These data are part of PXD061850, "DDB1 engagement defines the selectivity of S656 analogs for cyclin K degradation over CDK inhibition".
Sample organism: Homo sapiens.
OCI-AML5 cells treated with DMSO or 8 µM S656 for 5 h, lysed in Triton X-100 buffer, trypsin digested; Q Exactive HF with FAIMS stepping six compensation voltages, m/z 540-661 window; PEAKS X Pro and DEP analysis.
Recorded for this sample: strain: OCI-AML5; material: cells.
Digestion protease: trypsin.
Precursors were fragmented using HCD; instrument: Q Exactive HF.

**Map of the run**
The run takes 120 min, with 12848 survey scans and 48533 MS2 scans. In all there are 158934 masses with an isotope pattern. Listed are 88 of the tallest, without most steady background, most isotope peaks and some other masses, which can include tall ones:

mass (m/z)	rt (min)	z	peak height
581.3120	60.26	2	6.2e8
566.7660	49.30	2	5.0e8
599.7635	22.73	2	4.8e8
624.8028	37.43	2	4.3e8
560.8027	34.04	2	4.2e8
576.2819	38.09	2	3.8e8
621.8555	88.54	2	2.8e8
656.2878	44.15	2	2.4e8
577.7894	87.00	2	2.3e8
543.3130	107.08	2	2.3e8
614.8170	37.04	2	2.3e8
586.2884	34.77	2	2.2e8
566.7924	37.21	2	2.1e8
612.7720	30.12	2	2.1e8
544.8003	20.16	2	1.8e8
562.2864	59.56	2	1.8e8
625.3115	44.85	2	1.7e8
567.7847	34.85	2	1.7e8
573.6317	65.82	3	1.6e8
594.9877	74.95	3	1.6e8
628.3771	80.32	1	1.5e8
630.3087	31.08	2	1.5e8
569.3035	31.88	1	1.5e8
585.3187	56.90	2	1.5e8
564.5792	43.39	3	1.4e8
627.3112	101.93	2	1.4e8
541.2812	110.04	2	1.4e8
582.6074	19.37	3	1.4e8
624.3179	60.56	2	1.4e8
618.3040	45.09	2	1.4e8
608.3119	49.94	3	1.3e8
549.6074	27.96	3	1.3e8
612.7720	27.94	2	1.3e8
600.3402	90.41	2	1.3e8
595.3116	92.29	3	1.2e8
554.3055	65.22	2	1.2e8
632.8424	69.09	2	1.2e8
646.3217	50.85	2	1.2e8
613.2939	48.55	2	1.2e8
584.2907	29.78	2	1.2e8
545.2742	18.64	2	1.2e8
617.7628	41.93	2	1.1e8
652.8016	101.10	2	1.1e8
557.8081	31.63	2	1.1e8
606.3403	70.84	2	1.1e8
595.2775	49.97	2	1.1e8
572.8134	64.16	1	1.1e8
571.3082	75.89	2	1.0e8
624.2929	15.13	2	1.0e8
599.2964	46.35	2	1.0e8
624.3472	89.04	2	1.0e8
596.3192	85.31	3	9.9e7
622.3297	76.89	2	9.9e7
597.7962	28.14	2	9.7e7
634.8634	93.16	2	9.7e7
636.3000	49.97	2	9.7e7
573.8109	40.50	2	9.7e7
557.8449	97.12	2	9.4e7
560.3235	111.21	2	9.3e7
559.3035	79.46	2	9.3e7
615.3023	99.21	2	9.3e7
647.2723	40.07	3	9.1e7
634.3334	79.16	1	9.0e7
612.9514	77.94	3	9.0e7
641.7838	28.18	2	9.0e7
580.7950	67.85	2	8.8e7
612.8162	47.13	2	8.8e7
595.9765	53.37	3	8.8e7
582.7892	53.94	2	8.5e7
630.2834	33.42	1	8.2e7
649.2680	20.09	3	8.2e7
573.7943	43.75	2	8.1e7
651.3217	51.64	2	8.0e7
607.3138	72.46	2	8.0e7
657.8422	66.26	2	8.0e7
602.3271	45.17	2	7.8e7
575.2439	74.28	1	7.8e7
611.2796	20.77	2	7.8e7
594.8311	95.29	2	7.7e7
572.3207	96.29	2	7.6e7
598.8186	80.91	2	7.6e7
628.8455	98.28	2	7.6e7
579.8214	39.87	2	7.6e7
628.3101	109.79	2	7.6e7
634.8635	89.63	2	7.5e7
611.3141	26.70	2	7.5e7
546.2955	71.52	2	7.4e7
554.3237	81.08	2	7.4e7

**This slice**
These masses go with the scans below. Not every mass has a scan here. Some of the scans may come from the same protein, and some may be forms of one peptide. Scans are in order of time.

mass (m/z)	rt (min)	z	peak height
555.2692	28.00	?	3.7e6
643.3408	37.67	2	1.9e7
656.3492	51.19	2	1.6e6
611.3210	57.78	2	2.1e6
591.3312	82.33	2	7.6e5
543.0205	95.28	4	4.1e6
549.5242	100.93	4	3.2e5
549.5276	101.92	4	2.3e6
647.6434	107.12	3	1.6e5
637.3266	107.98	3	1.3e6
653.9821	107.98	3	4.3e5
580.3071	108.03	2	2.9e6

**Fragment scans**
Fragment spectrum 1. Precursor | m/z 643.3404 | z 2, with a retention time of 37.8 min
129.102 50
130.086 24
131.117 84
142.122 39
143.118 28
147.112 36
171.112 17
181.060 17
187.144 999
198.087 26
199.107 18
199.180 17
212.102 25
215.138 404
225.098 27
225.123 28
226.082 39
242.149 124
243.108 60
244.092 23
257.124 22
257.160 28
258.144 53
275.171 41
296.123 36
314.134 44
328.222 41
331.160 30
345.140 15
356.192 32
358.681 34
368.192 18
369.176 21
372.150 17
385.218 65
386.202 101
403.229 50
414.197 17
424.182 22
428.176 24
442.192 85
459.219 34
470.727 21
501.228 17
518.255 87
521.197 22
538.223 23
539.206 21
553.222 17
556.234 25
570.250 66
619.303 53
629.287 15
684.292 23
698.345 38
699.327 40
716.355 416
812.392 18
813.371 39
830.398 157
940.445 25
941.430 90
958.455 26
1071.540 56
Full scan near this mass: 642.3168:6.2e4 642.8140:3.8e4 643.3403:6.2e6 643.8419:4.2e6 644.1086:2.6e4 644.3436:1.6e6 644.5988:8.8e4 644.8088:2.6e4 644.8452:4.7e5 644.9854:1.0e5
Leading candidate: TIIQNPTDQQK - 0.99
Source protein: Proliferation-associated protein 2G4 (PA2G4, Q9UQ80)
Assignments:
129.102 50 y1-H2O
130.086 24 y1-NH3
131.117 84 none
142.122 39 none
143.118 28 none
147.112 36 y1
171.112 17 internal PT-CO
181.060 17 none
187.144 999 a2
198.087 26 none
199.107 18 internal PT
199.180 17 none
212.102 25 internal NP
215.138 404 b2
225.098 27 none
225.123 28 none
226.082 39 none
242.149 124 internal IQ
243.108 60 internal QN
244.092 23 internal DQ
257.124 22 internal QQ
257.160 28 y2-H2O
258.144 53 y2-NH3
275.171 41 y2
296.123 36 internal PTD-H2O
314.134 44 internal PTD
328.222 41 b3
331.160 30 none
345.140 15 internal TDQ
356.192 32 internal IQN
358.681 34 y6++
368.192 18 none
369.176 21 none
372.150 17 internal DQQ
385.218 65 y3-H2O
386.202 101 y3-NH3
403.229 50 y3
414.197 17 none
424.182 22 none
428.176 24 internal NPTD
442.192 85 internal PTDQ
459.219 34 none
470.727 21 y8-H2O++
501.228 17 y4-NH3
518.255 87 y4
521.197 22 none
538.223 23 none
539.206 21 none
553.222 17 none
556.234 25 none
570.250 66 internal PTDQQ
619.303 53 y5
629.287 15 none
684.292 23 none
698.345 38 y6-H2O
699.327 40 y6-NH3
716.355 416 y6
812.392 18 y7-H2O
813.371 39 y7-NH3
830.398 157 y7
940.445 25 y8-H2O
941.430 90 y8-NH3
958.455 26 y8
1071.540 56 y9

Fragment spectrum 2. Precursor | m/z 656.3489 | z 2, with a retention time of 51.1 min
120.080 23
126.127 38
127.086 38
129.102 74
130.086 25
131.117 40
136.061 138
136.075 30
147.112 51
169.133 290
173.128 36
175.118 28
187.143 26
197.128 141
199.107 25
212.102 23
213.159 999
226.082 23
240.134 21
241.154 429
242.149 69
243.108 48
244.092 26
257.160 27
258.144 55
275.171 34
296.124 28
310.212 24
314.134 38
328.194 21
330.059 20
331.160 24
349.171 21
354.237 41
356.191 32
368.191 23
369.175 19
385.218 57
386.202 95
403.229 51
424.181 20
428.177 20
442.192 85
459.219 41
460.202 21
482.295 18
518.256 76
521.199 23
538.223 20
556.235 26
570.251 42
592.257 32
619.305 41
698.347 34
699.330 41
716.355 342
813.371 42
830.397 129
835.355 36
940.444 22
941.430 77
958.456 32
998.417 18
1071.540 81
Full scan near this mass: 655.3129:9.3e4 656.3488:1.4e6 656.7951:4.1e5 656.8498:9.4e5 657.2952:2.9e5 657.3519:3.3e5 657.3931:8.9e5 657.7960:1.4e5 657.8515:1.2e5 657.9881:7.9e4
Compared with scan 1, this peptide measures about 26.02 Da heavier. Shared peaks include scan 1's y2, y3, y4, y5, y6, y7, y8 and y9. Moved by the same mass: that scan's b2 to 241.154, b3 to 354.237.
Leading candidate: (+26.02)-TIIQNPTDQQK - 0.85
Source protein: Proliferation-associated protein 2G4 (PA2G4, Q9UQ80)
Assignments:
120.080 23 none
126.127 38 none
127.086 38 none
129.102 74 y1-H2O
130.086 25 y1-NH3
131.117 40 none
136.061 138 none
136.075 30 none
147.112 51 y1
169.133 290 none
173.128 36 none
175.118 28 none
187.143 26 none
197.128 141 none
199.107 25 internal PT
212.102 23 internal NP
213.159 999 a2
226.082 23 none
240.134 21 none
241.154 429 b2
242.149 69 internal IQ
243.108 48 internal QN
244.092 26 internal DQ
257.160 27 y2-H2O
258.144 55 y2-NH3
275.171 34 y2
296.124 28 internal PTD-H2O
310.212 24 none
314.134 38 internal PTD
328.194 21 none
330.059 20 none
331.160 24 none
349.171 21 none
354.237 41 b3
356.191 32 internal IQN
368.191 23 none
369.175 19 none
385.218 57 y3-H2O
386.202 95 y3-NH3
403.229 51 y3
424.181 20 none
428.177 20 internal NPTD
442.192 85 internal PTDQ
459.219 41 none
460.202 21 none
482.295 18 b4
518.256 76 y4
521.199 23 none
538.223 20 none
556.235 26 none
570.251 42 internal PTDQQ
592.257 32 none
619.305 41 y5
698.347 34 y6-H2O
699.330 41 y6-NH3
716.355 342 y6
813.371 42 y7-NH3
830.397 129 y7
835.355 36 none
940.444 22 y8-H2O
941.430 77 y8-NH3
958.456 32 y8
998.417 18 none
1071.540 81 y9

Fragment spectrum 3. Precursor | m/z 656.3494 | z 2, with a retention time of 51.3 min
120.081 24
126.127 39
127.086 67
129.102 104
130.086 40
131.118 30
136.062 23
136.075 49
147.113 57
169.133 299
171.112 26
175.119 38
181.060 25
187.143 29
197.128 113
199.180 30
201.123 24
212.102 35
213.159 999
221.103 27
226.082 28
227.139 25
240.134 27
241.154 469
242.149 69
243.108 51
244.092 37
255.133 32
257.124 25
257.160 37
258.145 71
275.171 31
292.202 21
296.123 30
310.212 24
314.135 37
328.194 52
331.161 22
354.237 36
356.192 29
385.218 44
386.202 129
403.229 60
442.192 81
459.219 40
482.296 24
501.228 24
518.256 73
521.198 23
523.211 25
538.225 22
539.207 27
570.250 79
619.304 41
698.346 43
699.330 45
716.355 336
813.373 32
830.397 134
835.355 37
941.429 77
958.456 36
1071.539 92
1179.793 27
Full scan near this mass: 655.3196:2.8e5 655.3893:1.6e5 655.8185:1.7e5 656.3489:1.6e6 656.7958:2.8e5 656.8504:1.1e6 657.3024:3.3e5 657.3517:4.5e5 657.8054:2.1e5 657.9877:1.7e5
Same precursor as scan 2 and at about the same time. The peaks in common include scan 2's y2, y3, y4, y5, y6, y7, y8 and y9.
Leading candidate: (+26.02)-TIIQNPTDQQK - 0.85
Source protein: Proliferation-associated protein 2G4 (PA2G4, Q9UQ80)
Assignments:
120.081 24 none
126.127 39 none
127.086 67 none
129.102 104 y1-H2O
130.086 40 y1-NH3
131.118 30 none
136.062 23 none
136.075 49 none
147.113 57 y1
169.133 299 none
171.112 26 none
175.119 38 none
181.060 25 none
187.143 29 none
197.128 113 none
199.180 30 none
201.123 24 none
212.102 35 internal NP
213.159 999 a2
221.103 27 none
226.082 28 none
227.139 25 none
240.134 27 none
241.154 469 b2
242.149 69 internal IQ
243.108 51 internal QN
244.092 37 internal DQ
255.133 32 none
257.124 25 internal QQ
257.160 37 y2-H2O
258.145 71 y2-NH3
275.171 31 y2
292.202 21 none
296.123 30 internal PTD-H2O
310.212 24 none
314.135 37 internal PTD
328.194 52 none
331.161 22 none
354.237 36 b3
356.192 29 internal IQN
385.218 44 y3-H2O
386.202 129 y3-NH3
403.229 60 y3
442.192 81 internal PTDQ
459.219 40 none
482.296 24 b4
501.228 24 y4-NH3
518.256 73 y4
521.198 23 none
523.211 25 none
538.225 22 none
539.207 27 none
570.250 79 internal PTDQQ
619.304 41 y5
698.346 43 y6-H2O
699.330 45 y6-NH3
716.355 336 y6
813.373 32 y7-NH3
830.397 134 y7
835.355 37 none
941.429 77 y8-NH3
958.456 36 y8
1071.539 92 y9
1179.793 27 none

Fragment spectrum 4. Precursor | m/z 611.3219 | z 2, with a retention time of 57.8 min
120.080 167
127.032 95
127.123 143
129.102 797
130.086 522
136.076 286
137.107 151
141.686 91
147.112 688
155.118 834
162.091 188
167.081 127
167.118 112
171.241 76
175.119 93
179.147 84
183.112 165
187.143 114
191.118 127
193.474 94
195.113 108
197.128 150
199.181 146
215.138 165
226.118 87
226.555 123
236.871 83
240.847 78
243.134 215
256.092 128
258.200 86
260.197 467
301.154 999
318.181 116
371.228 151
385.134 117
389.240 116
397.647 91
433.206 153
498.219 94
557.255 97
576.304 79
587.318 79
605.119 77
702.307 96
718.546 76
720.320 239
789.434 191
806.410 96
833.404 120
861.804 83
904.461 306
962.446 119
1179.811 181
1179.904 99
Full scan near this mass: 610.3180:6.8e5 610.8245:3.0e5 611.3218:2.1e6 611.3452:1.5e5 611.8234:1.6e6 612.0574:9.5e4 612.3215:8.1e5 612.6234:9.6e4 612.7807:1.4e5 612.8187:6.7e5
Leading candidate: (+26.02)-YKDGTELELK - 0.90
Source protein: Delta(14)-sterol reductase LBR (LBR, Q14739)
Assignments:
120.080 167 none
127.032 95 none
127.123 143 none
129.102 797 y1-H2O
130.086 522 y1-NH3
136.076 286 Y immonium
137.107 151 none
141.686 91 none
147.112 688 y1
155.118 834 none
162.091 188 a1
167.081 127 none
167.118 112 none
171.241 76 none
175.119 93 none
179.147 84 none
183.112 165 none
187.143 114 none
191.118 127 none
193.474 94 none
195.113 108 none
197.128 150 none
199.181 146 none
215.138 165 internal EL-CO
226.118 87 none
226.555 123 none
236.871 83 none
240.847 78 none
243.134 215 internal EL
256.092 128 none
258.200 86 none
260.197 467 y2
301.154 999 b2-NH3
318.181 116 b2
371.228 151 y3-H2O
385.134 117 none
389.240 116 y3
397.647 91 none
433.206 153 b3
498.219 94 none
557.255 97 none
576.304 79 none
587.318 79 none
605.119 77 none
702.307 96 b6-H2O
718.546 76 none
720.320 239 b6
789.434 191 y7
806.410 96 none
833.404 120 b7
861.804 83 none
904.461 306 y8
962.446 119 b8
1179.811 181 none
1179.904 99 none

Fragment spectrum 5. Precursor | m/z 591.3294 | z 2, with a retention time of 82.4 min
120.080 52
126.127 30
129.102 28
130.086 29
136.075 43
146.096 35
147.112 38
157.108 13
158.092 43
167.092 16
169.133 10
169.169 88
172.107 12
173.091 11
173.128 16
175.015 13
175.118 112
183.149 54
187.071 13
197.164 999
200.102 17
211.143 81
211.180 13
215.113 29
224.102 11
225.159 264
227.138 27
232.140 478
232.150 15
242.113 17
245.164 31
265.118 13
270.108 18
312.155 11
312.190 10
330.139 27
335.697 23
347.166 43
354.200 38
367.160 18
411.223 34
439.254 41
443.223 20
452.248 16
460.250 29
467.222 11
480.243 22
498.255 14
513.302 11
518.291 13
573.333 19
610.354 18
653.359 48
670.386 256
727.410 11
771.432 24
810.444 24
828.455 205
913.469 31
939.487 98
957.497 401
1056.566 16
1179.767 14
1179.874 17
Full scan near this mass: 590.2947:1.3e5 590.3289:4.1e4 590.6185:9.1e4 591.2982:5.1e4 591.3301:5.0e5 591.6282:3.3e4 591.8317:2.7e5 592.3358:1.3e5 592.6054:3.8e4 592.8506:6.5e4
Leading candidate: (+26.02)-VVEGTPLIDGR - 0.85
Source protein: Delta(14)-sterol reductase LBR (LBR, Q14739)
Assignments:
120.080 52 none
126.127 30 none
129.102 28 none
130.086 29 none
136.075 43 none
146.096 35 none
147.112 38 none
157.108 13 y1-H2O
158.092 43 y1-NH3
167.092 16 none
169.133 10 none
169.169 88 none
172.107 12 none
173.091 11 none
173.128 16 none
175.015 13 none
175.118 112 y1
183.149 54 internal PL-CO
187.071 13 internal EG
197.164 999 a2
200.102 17 none
211.143 81 internal PL
211.180 13 none
215.113 29 y2-NH3
224.102 11 none
225.159 264 b2
227.138 27 none
232.140 478 y2
232.150 15 none
242.113 17 none
245.164 31 none
265.118 13 none
270.108 18 none
312.155 11 none
312.190 10 internal TPL
330.139 27 y3-NH3
335.697 23 y6++
347.166 43 y3
354.200 38 b3
367.160 18 none
411.223 34 b4
439.254 41 internal PLID
443.223 20 y4-NH3
452.248 16 none
460.250 29 y4
467.222 11 none
480.243 22 none
498.255 14 none
513.302 11 none
518.291 13 none
573.333 19 y5
610.354 18 none
653.359 48 y6-NH3
670.386 256 y6
727.410 11 none
771.432 24 y7
810.444 24 y8-H2O
828.455 205 y8
913.469 31 none
939.487 98 y9-H2O
957.497 401 y9
1056.566 16 y10
1179.767 14 none
1179.874 17 none

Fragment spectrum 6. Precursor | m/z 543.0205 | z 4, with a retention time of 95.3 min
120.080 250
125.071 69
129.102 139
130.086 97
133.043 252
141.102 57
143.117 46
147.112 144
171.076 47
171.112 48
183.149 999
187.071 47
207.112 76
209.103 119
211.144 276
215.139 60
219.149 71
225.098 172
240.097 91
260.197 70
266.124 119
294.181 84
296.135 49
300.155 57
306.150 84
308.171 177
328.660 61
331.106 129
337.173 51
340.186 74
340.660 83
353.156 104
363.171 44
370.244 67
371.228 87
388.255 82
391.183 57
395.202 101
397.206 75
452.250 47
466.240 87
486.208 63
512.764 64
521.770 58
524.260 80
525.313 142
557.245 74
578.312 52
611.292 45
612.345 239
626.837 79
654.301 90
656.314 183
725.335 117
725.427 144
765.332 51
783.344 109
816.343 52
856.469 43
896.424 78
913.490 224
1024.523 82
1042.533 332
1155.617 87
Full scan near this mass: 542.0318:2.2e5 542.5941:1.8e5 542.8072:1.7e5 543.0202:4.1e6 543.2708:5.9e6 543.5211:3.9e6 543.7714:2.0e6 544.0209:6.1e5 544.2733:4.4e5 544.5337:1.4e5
Leading candidate: VAHSFNC(+57.02)TPIEGMLSHQLK - 0.99
Source protein: Proliferation-associated protein 2G4 (PA2G4, Q9UQ80)
Assignments:
120.080 250 F immonium
125.071 69 none
129.102 139 y1-H2O
130.086 97 y1-NH3
133.043 252 C(cam) immonium
141.102 57 none
143.117 46 a2
147.112 144 y1
171.076 47 none
171.112 48 b2
183.149 999 internal PI-CO
187.071 47 internal EG
207.112 76 none
209.103 119 internal AH
211.144 276 internal PI
215.139 60 none
219.149 71 none
225.098 172 internal HS
240.097 91 none
260.197 70 y2
266.124 119 internal HQ
294.181 84 none
296.135 49 internal AHS
300.155 57 internal IEG
306.150 84 none
308.171 177 b3
328.660 61 b6++
331.106 129 none
337.173 51 none
340.186 74 internal PIE
340.660 83 none
353.156 104 internal SHQ
363.171 44 none
370.244 67 y3-H2O
371.228 87 y3-NH3
388.255 82 y3
391.183 57 none
395.202 101 b4
397.206 75 internal PIEG
452.250 47 none
466.240 87 internal LSHQ
486.208 63 internal HSFN
512.764 64 y9-H2O++
521.770 58 y9++
524.260 80 b5-H2O
525.313 142 y4
557.245 74 none
578.312 52 y10++
611.292 45 none
612.345 239 y5
626.837 79 y11++
654.301 90 none
656.314 183 b6
725.335 117 none
725.427 144 y6
765.332 51 none
783.344 109 none
816.343 52 b7
856.469 43 y7
896.424 78 none
913.490 224 y8
1024.523 82 y9-H2O
1042.533 332 y9
1155.617 87 y10

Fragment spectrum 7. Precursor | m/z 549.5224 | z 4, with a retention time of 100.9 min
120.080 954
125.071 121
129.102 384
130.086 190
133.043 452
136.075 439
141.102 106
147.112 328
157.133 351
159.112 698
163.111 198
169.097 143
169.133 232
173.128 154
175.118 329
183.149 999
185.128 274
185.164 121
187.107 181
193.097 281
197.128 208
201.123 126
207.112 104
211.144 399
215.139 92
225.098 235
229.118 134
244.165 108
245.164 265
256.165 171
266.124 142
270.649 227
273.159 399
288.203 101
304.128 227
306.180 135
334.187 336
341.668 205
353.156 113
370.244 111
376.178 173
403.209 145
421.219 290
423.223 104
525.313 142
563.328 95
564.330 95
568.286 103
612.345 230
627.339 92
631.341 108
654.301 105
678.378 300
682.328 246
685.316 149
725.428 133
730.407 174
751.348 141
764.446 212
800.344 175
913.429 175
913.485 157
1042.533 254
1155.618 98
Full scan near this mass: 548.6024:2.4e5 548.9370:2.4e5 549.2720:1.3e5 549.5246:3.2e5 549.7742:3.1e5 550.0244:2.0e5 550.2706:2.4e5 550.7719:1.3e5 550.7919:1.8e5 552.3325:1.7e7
Compared with scan 6, this peptide measures about 26.01 Da heavier. Shared peaks include that scan's y1, y4, y5, y6, y8, y9 and y10. Moved by the same mass, divided by the ion's charge: that scan's b3 to 334.187, b4 to 421.219, b6 to 682.328, b6++ to 341.668.
Leading candidate: (+26.02)-VAHSFNC(+57.02)TPIEGMLSHQLK - 0.90
Source protein: Proliferation-associated protein 2G4 (PA2G4, Q9UQ80)
Assignments:
120.080 954 F immonium
125.071 121 none
129.102 384 y1-H2O
130.086 190 y1-NH3
133.043 452 C(cam) immonium
136.075 439 none
141.102 106 none
147.112 328 y1
157.133 351 none
159.112 698 none
163.111 198 none
169.097 143 none
169.133 232 a2
173.128 154 none
175.118 329 none
183.149 999 none
185.128 274 none
185.164 121 none
187.107 181 none
193.097 281 none
197.128 208 b2
201.123 126 none
207.112 104 none
211.144 399 none
215.139 92 none
225.098 235 none
229.118 134 none
244.165 108 none
245.164 265 none
256.165 171 none
266.124 142 none
270.649 227 none
273.159 399 none
288.203 101 none
304.128 227 none
306.180 135 none
334.187 336 b3
341.668 205 b6++
353.156 113 internal SHQ
370.244 111 y3-H2O
376.178 173 none
403.209 145 b4-H2O
421.219 290 b4
423.223 104 none
525.313 142 y4
563.328 95 none
564.330 95 none
568.286 103 b5
612.345 230 y5
627.339 92 none
631.341 108 none
654.301 105 none
678.378 300 none
682.328 246 b6
685.316 149 none
725.428 133 y6
730.407 174 none
751.348 141 none
764.446 212 none
800.344 175 none
913.429 175 none
913.485 157 y8
1042.533 254 y9
1155.618 98 y10

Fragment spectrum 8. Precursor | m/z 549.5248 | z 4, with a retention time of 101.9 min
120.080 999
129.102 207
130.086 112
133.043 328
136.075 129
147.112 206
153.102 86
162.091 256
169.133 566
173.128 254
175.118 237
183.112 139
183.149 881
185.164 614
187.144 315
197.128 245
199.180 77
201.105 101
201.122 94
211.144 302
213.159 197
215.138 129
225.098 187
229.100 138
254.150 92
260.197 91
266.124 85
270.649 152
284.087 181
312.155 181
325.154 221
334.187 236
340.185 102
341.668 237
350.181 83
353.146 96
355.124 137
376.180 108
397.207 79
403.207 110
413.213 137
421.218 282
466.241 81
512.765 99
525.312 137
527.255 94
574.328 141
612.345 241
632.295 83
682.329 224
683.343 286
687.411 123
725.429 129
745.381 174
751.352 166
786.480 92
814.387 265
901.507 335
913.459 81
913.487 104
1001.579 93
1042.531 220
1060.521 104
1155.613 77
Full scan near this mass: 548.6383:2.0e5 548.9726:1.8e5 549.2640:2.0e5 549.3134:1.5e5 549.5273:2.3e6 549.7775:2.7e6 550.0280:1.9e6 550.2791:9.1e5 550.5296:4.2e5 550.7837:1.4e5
Same precursor as scan 7. The peaks in common include scan 7's b6++, y1, y4, y5, y6, y8, y9 and y10.
Leading candidate: (+26.02)-VAHSFNC(+57.02)TPIEGMLSHQLK - 0.90
Source protein: Proliferation-associated protein 2G4 (PA2G4, Q9UQ80)
Assignments:
120.080 999 F immonium
129.102 207 y1-H2O
130.086 112 y1-NH3
133.043 328 C(cam) immonium
136.075 129 none
147.112 206 y1
153.102 86 none
162.091 256 none
169.133 566 a2
173.128 254 none
175.118 237 none
183.112 139 none
183.149 881 none
185.164 614 none
187.144 315 none
197.128 245 b2
199.180 77 none
201.105 101 none
201.122 94 none
211.144 302 none
213.159 197 none
215.138 129 none
225.098 187 none
229.100 138 none
254.150 92 none
260.197 91 y2
266.124 85 none
270.649 152 none
284.087 181 none
312.155 181 none
325.154 221 none
334.187 236 b3
340.185 102 internal PIE
341.668 237 b6++
350.181 83 none
353.146 96 none
355.124 137 none
376.180 108 none
397.207 79 internal PIEG
403.207 110 b4-H2O
413.213 137 none
421.218 282 b4
466.241 81 internal LSHQ
512.765 99 y9-H2O++
525.312 137 y4
527.255 94 none
574.328 141 none
612.345 241 y5
632.295 83 none
682.329 224 b6
683.343 286 none
687.411 123 none
725.429 129 y6
745.381 174 none
751.352 166 none
786.480 92 none
814.387 265 none
901.507 335 none
913.459 81 none
913.487 104 y8
1001.579 93 none
1042.531 220 y9
1060.521 104 none
1155.613 77 y10

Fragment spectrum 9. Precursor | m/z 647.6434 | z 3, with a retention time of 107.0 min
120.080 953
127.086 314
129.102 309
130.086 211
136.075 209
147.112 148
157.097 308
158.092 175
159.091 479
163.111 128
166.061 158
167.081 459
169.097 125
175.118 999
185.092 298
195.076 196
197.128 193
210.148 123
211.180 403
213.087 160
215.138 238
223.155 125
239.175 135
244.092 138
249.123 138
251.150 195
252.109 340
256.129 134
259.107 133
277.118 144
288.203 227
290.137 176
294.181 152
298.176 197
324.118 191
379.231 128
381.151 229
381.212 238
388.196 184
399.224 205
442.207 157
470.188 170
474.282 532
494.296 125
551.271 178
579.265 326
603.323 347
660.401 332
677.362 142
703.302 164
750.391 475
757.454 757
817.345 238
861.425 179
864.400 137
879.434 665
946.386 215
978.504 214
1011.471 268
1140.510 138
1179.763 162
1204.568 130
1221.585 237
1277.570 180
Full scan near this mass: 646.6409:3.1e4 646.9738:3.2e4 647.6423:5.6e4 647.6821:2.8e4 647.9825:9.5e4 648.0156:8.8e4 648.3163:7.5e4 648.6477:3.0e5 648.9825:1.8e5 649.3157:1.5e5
Leading candidate: (+26.02)-QGEEIHNEVEFEWLR - 0.65
Source protein: Alpha-ketoglutarate-dependent dioxygenase FTO (FTO, Q9C0B1), if the peptide is right
Assignments:
120.080 953 F immonium
127.086 314 a1
129.102 309 none
130.086 211 none
136.075 209 none
147.112 148 none
157.097 308 none
158.092 175 y1-NH3
159.091 479 W immonium
163.111 128 none
166.061 158 none
167.081 459 none
169.097 125 none
175.118 999 y1
185.092 298 none
195.076 196 b2-NH3
197.128 193 none
210.148 123 none
211.180 403 none
213.087 160 none
215.138 238 none
223.155 125 internal IH-CO
239.175 135 none
244.092 138 internal NE
249.123 138 internal EF-CO
251.150 195 internal IH
252.109 340 internal HN
256.129 134 none
259.107 133 internal EF-H2O
277.118 144 internal EF
288.203 227 y2
290.137 176 none
294.181 152 none
298.176 197 none
324.118 191 b3-NH3
379.231 128 none
381.151 229 internal HNE
381.212 238 none
388.196 184 none
399.224 205 none
442.207 157 none
470.188 170 b4
474.282 532 y3
494.296 125 none
551.271 178 none
579.265 326 none
603.323 347 y4
660.401 332 none
677.362 142 none
703.302 164 b6-NH3
750.391 475 y5
757.454 757 none
817.345 238 b7-NH3
861.425 179 y6-H2O
864.400 137 none
879.434 665 y6
946.386 215 b8-NH3
978.504 214 y7
1011.471 268 none
1140.510 138 none
1179.763 162 none
1204.568 130 y9-NH3
1221.585 237 y9
1277.570 180 none

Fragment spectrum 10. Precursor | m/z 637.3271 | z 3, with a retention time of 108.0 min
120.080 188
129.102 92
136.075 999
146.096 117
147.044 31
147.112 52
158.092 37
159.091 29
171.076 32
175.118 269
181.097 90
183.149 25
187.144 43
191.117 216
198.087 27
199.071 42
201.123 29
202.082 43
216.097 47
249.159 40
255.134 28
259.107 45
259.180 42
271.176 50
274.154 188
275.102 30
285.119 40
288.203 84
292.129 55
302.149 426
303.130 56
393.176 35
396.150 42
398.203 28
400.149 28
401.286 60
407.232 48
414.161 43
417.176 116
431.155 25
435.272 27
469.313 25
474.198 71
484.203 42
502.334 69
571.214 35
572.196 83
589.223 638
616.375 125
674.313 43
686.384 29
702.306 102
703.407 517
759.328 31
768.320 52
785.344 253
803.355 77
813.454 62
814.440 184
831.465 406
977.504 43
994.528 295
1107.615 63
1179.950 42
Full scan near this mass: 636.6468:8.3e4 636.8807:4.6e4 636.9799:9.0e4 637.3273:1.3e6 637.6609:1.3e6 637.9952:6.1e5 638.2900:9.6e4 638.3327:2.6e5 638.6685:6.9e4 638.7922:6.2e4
Leading candidate: (+26.02)-FQDGDLTLYQSNTILR - 0.80
Source protein: Glutathione S-transferase P (GSTP1, P09211), if the peptide is right
Assignments:
120.080 188 F immonium
129.102 92 none
136.075 999 Y immonium
146.096 117 a1
147.044 31 none
147.112 52 none
158.092 37 y1-NH3
159.091 29 none
171.076 32 none
175.118 269 y1
181.097 90 none
183.149 25 none
187.144 43 none
191.117 216 none
198.087 27 internal QS-H2O
199.071 42 none
201.123 29 none
202.082 43 internal SN
216.097 47 internal QS
249.159 40 none
255.134 28 none
259.107 45 none
259.180 42 none
271.176 50 y2-NH3
274.154 188 a2
275.102 30 none
285.119 40 b2-NH3
288.203 84 y2
292.129 55 internal YQ
302.149 426 b2
303.130 56 internal SNT
393.176 35 none
396.150 42 none
398.203 28 none
400.149 28 b3-NH3
401.286 60 y3
407.232 48 y7-H2O++
414.161 43 none
417.176 116 b3
431.155 25 none
435.272 27 none
469.313 25 none
474.198 71 b4
484.203 42 none
502.334 69 y4
571.214 35 b5-H2O
572.196 83 b5-NH3
589.223 638 b5
616.375 125 y5
674.313 43 a6
686.384 29 y6-NH3
702.306 102 b6
703.407 517 y6
759.328 31 none
768.320 52 none
785.344 253 b7-H2O
803.355 77 b7
813.454 62 y7-H2O
814.440 184 y7-NH3
831.465 406 y7
977.504 43 y8-NH3
994.528 295 y8
1107.615 63 y9
1179.950 42 none

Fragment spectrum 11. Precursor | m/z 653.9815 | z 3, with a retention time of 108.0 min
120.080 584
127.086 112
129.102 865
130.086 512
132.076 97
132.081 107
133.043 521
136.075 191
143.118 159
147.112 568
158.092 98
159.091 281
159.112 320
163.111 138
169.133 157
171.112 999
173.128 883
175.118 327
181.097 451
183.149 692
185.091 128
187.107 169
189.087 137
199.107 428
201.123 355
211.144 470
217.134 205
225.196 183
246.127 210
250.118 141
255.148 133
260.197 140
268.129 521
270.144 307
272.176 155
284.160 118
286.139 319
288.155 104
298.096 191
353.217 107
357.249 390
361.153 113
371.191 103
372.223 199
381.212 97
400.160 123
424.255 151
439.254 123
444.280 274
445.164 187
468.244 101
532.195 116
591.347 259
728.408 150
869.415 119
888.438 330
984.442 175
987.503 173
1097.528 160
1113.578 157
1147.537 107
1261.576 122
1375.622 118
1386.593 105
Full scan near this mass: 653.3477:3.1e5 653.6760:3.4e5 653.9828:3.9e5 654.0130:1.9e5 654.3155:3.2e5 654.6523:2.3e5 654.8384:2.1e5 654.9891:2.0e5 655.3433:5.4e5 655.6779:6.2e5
Leading candidate: PTSISVNNC(+57.02)VC(+57.02)HFSPLK - 0.90
Source protein: Proliferation-associated protein 2G4 (PA2G4, Q9UQ80)
Assignments:
120.080 584 F immonium
127.086 112 none
129.102 865 y1-H2O
130.086 512 y1-NH3
132.076 97 none
132.081 107 none
133.043 521 C(cam) immonium
136.075 191 none
143.118 159 none
147.112 568 y1
158.092 98 none
159.091 281 none
159.112 320 internal SV-CO
163.111 138 none
169.133 157 none
171.112 999 a2
173.128 883 internal SI-CO
175.118 327 none
181.097 451 b2-H2O
183.149 692 internal PL-CO
185.091 128 internal SP
187.107 169 internal SV
189.087 137 internal TS
199.107 428 b2
201.123 355 internal SI
211.144 470 internal PL
217.134 205 none
225.196 183 none
246.127 210 none
250.118 141 none
255.148 133 none
260.197 140 y2
268.129 521 b3-H2O
270.144 307 internal SIS-H2O
272.176 155 none
284.160 118 none
286.139 319 b3
288.155 104 internal SIS
298.096 191 internal C(+57.02)H
353.217 107 none
357.249 390 y3
361.153 113 none
371.191 103 none
372.223 199 none
381.212 97 b4-H2O
400.160 123 none
424.255 151 none
439.254 123 none
444.280 274 y4
445.164 187 internal C(+57.02)HF
468.244 101 b5-H2O
532.195 116 internal C(+57.02)HFS
591.347 259 y5
728.408 150 y6
869.415 119 none
888.438 330 y7
984.442 175 none
987.503 173 y8
1097.528 160 none
1113.578 157 none
1147.537 107 y9
1261.576 122 y10
1375.622 118 y11
1386.593 105 none

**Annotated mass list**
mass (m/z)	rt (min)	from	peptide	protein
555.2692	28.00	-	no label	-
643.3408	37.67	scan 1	TIIQNPTDQQK	PA2G4
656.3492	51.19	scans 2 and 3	(+26.02)-TIIQNPTDQQK	PA2G4
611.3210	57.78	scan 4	(+26.02)-YKDGTELELK	LBR
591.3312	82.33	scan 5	(+26.02)-VVEGTPLIDGR	LBR
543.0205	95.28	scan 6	VAHSFNC(+57.02)TPIEGMLSHQLK	PA2G4
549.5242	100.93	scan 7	(+26.02)-VAHSFNC(+57.02)TPIEGMLSHQLK	PA2G4
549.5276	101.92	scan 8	(+26.02)-VAHSFNC(+57.02)TPIEGMLSHQLK	PA2G4
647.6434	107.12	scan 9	(+26.02)-QGEEIHNEVEFEWLR (uncertain)	FTO, if the peptide is right
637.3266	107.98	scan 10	(+26.02)-FQDGDLTLYQSNTILR (uncertain)	GSTP1, if the peptide is right
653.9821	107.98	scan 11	PTSISVNNC(+57.02)VC(+57.02)HFSPLK	PA2G4
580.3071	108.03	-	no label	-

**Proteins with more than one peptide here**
- Scans 1, 2, 3, 6, 7, 8 and 11: 3 peptides of Proliferation-associated protein 2G4 (PA2G4, Q9UQ80). These scans cover residues 77-93, 173-191 and 200-210 of its 394 residues.
- Scans 4 and 5: 2 peptides of Delta(14)-sterol reductase LBR (LBR, Q14739). These scans cover residues 41-50 and 280-290 of its 615 residues.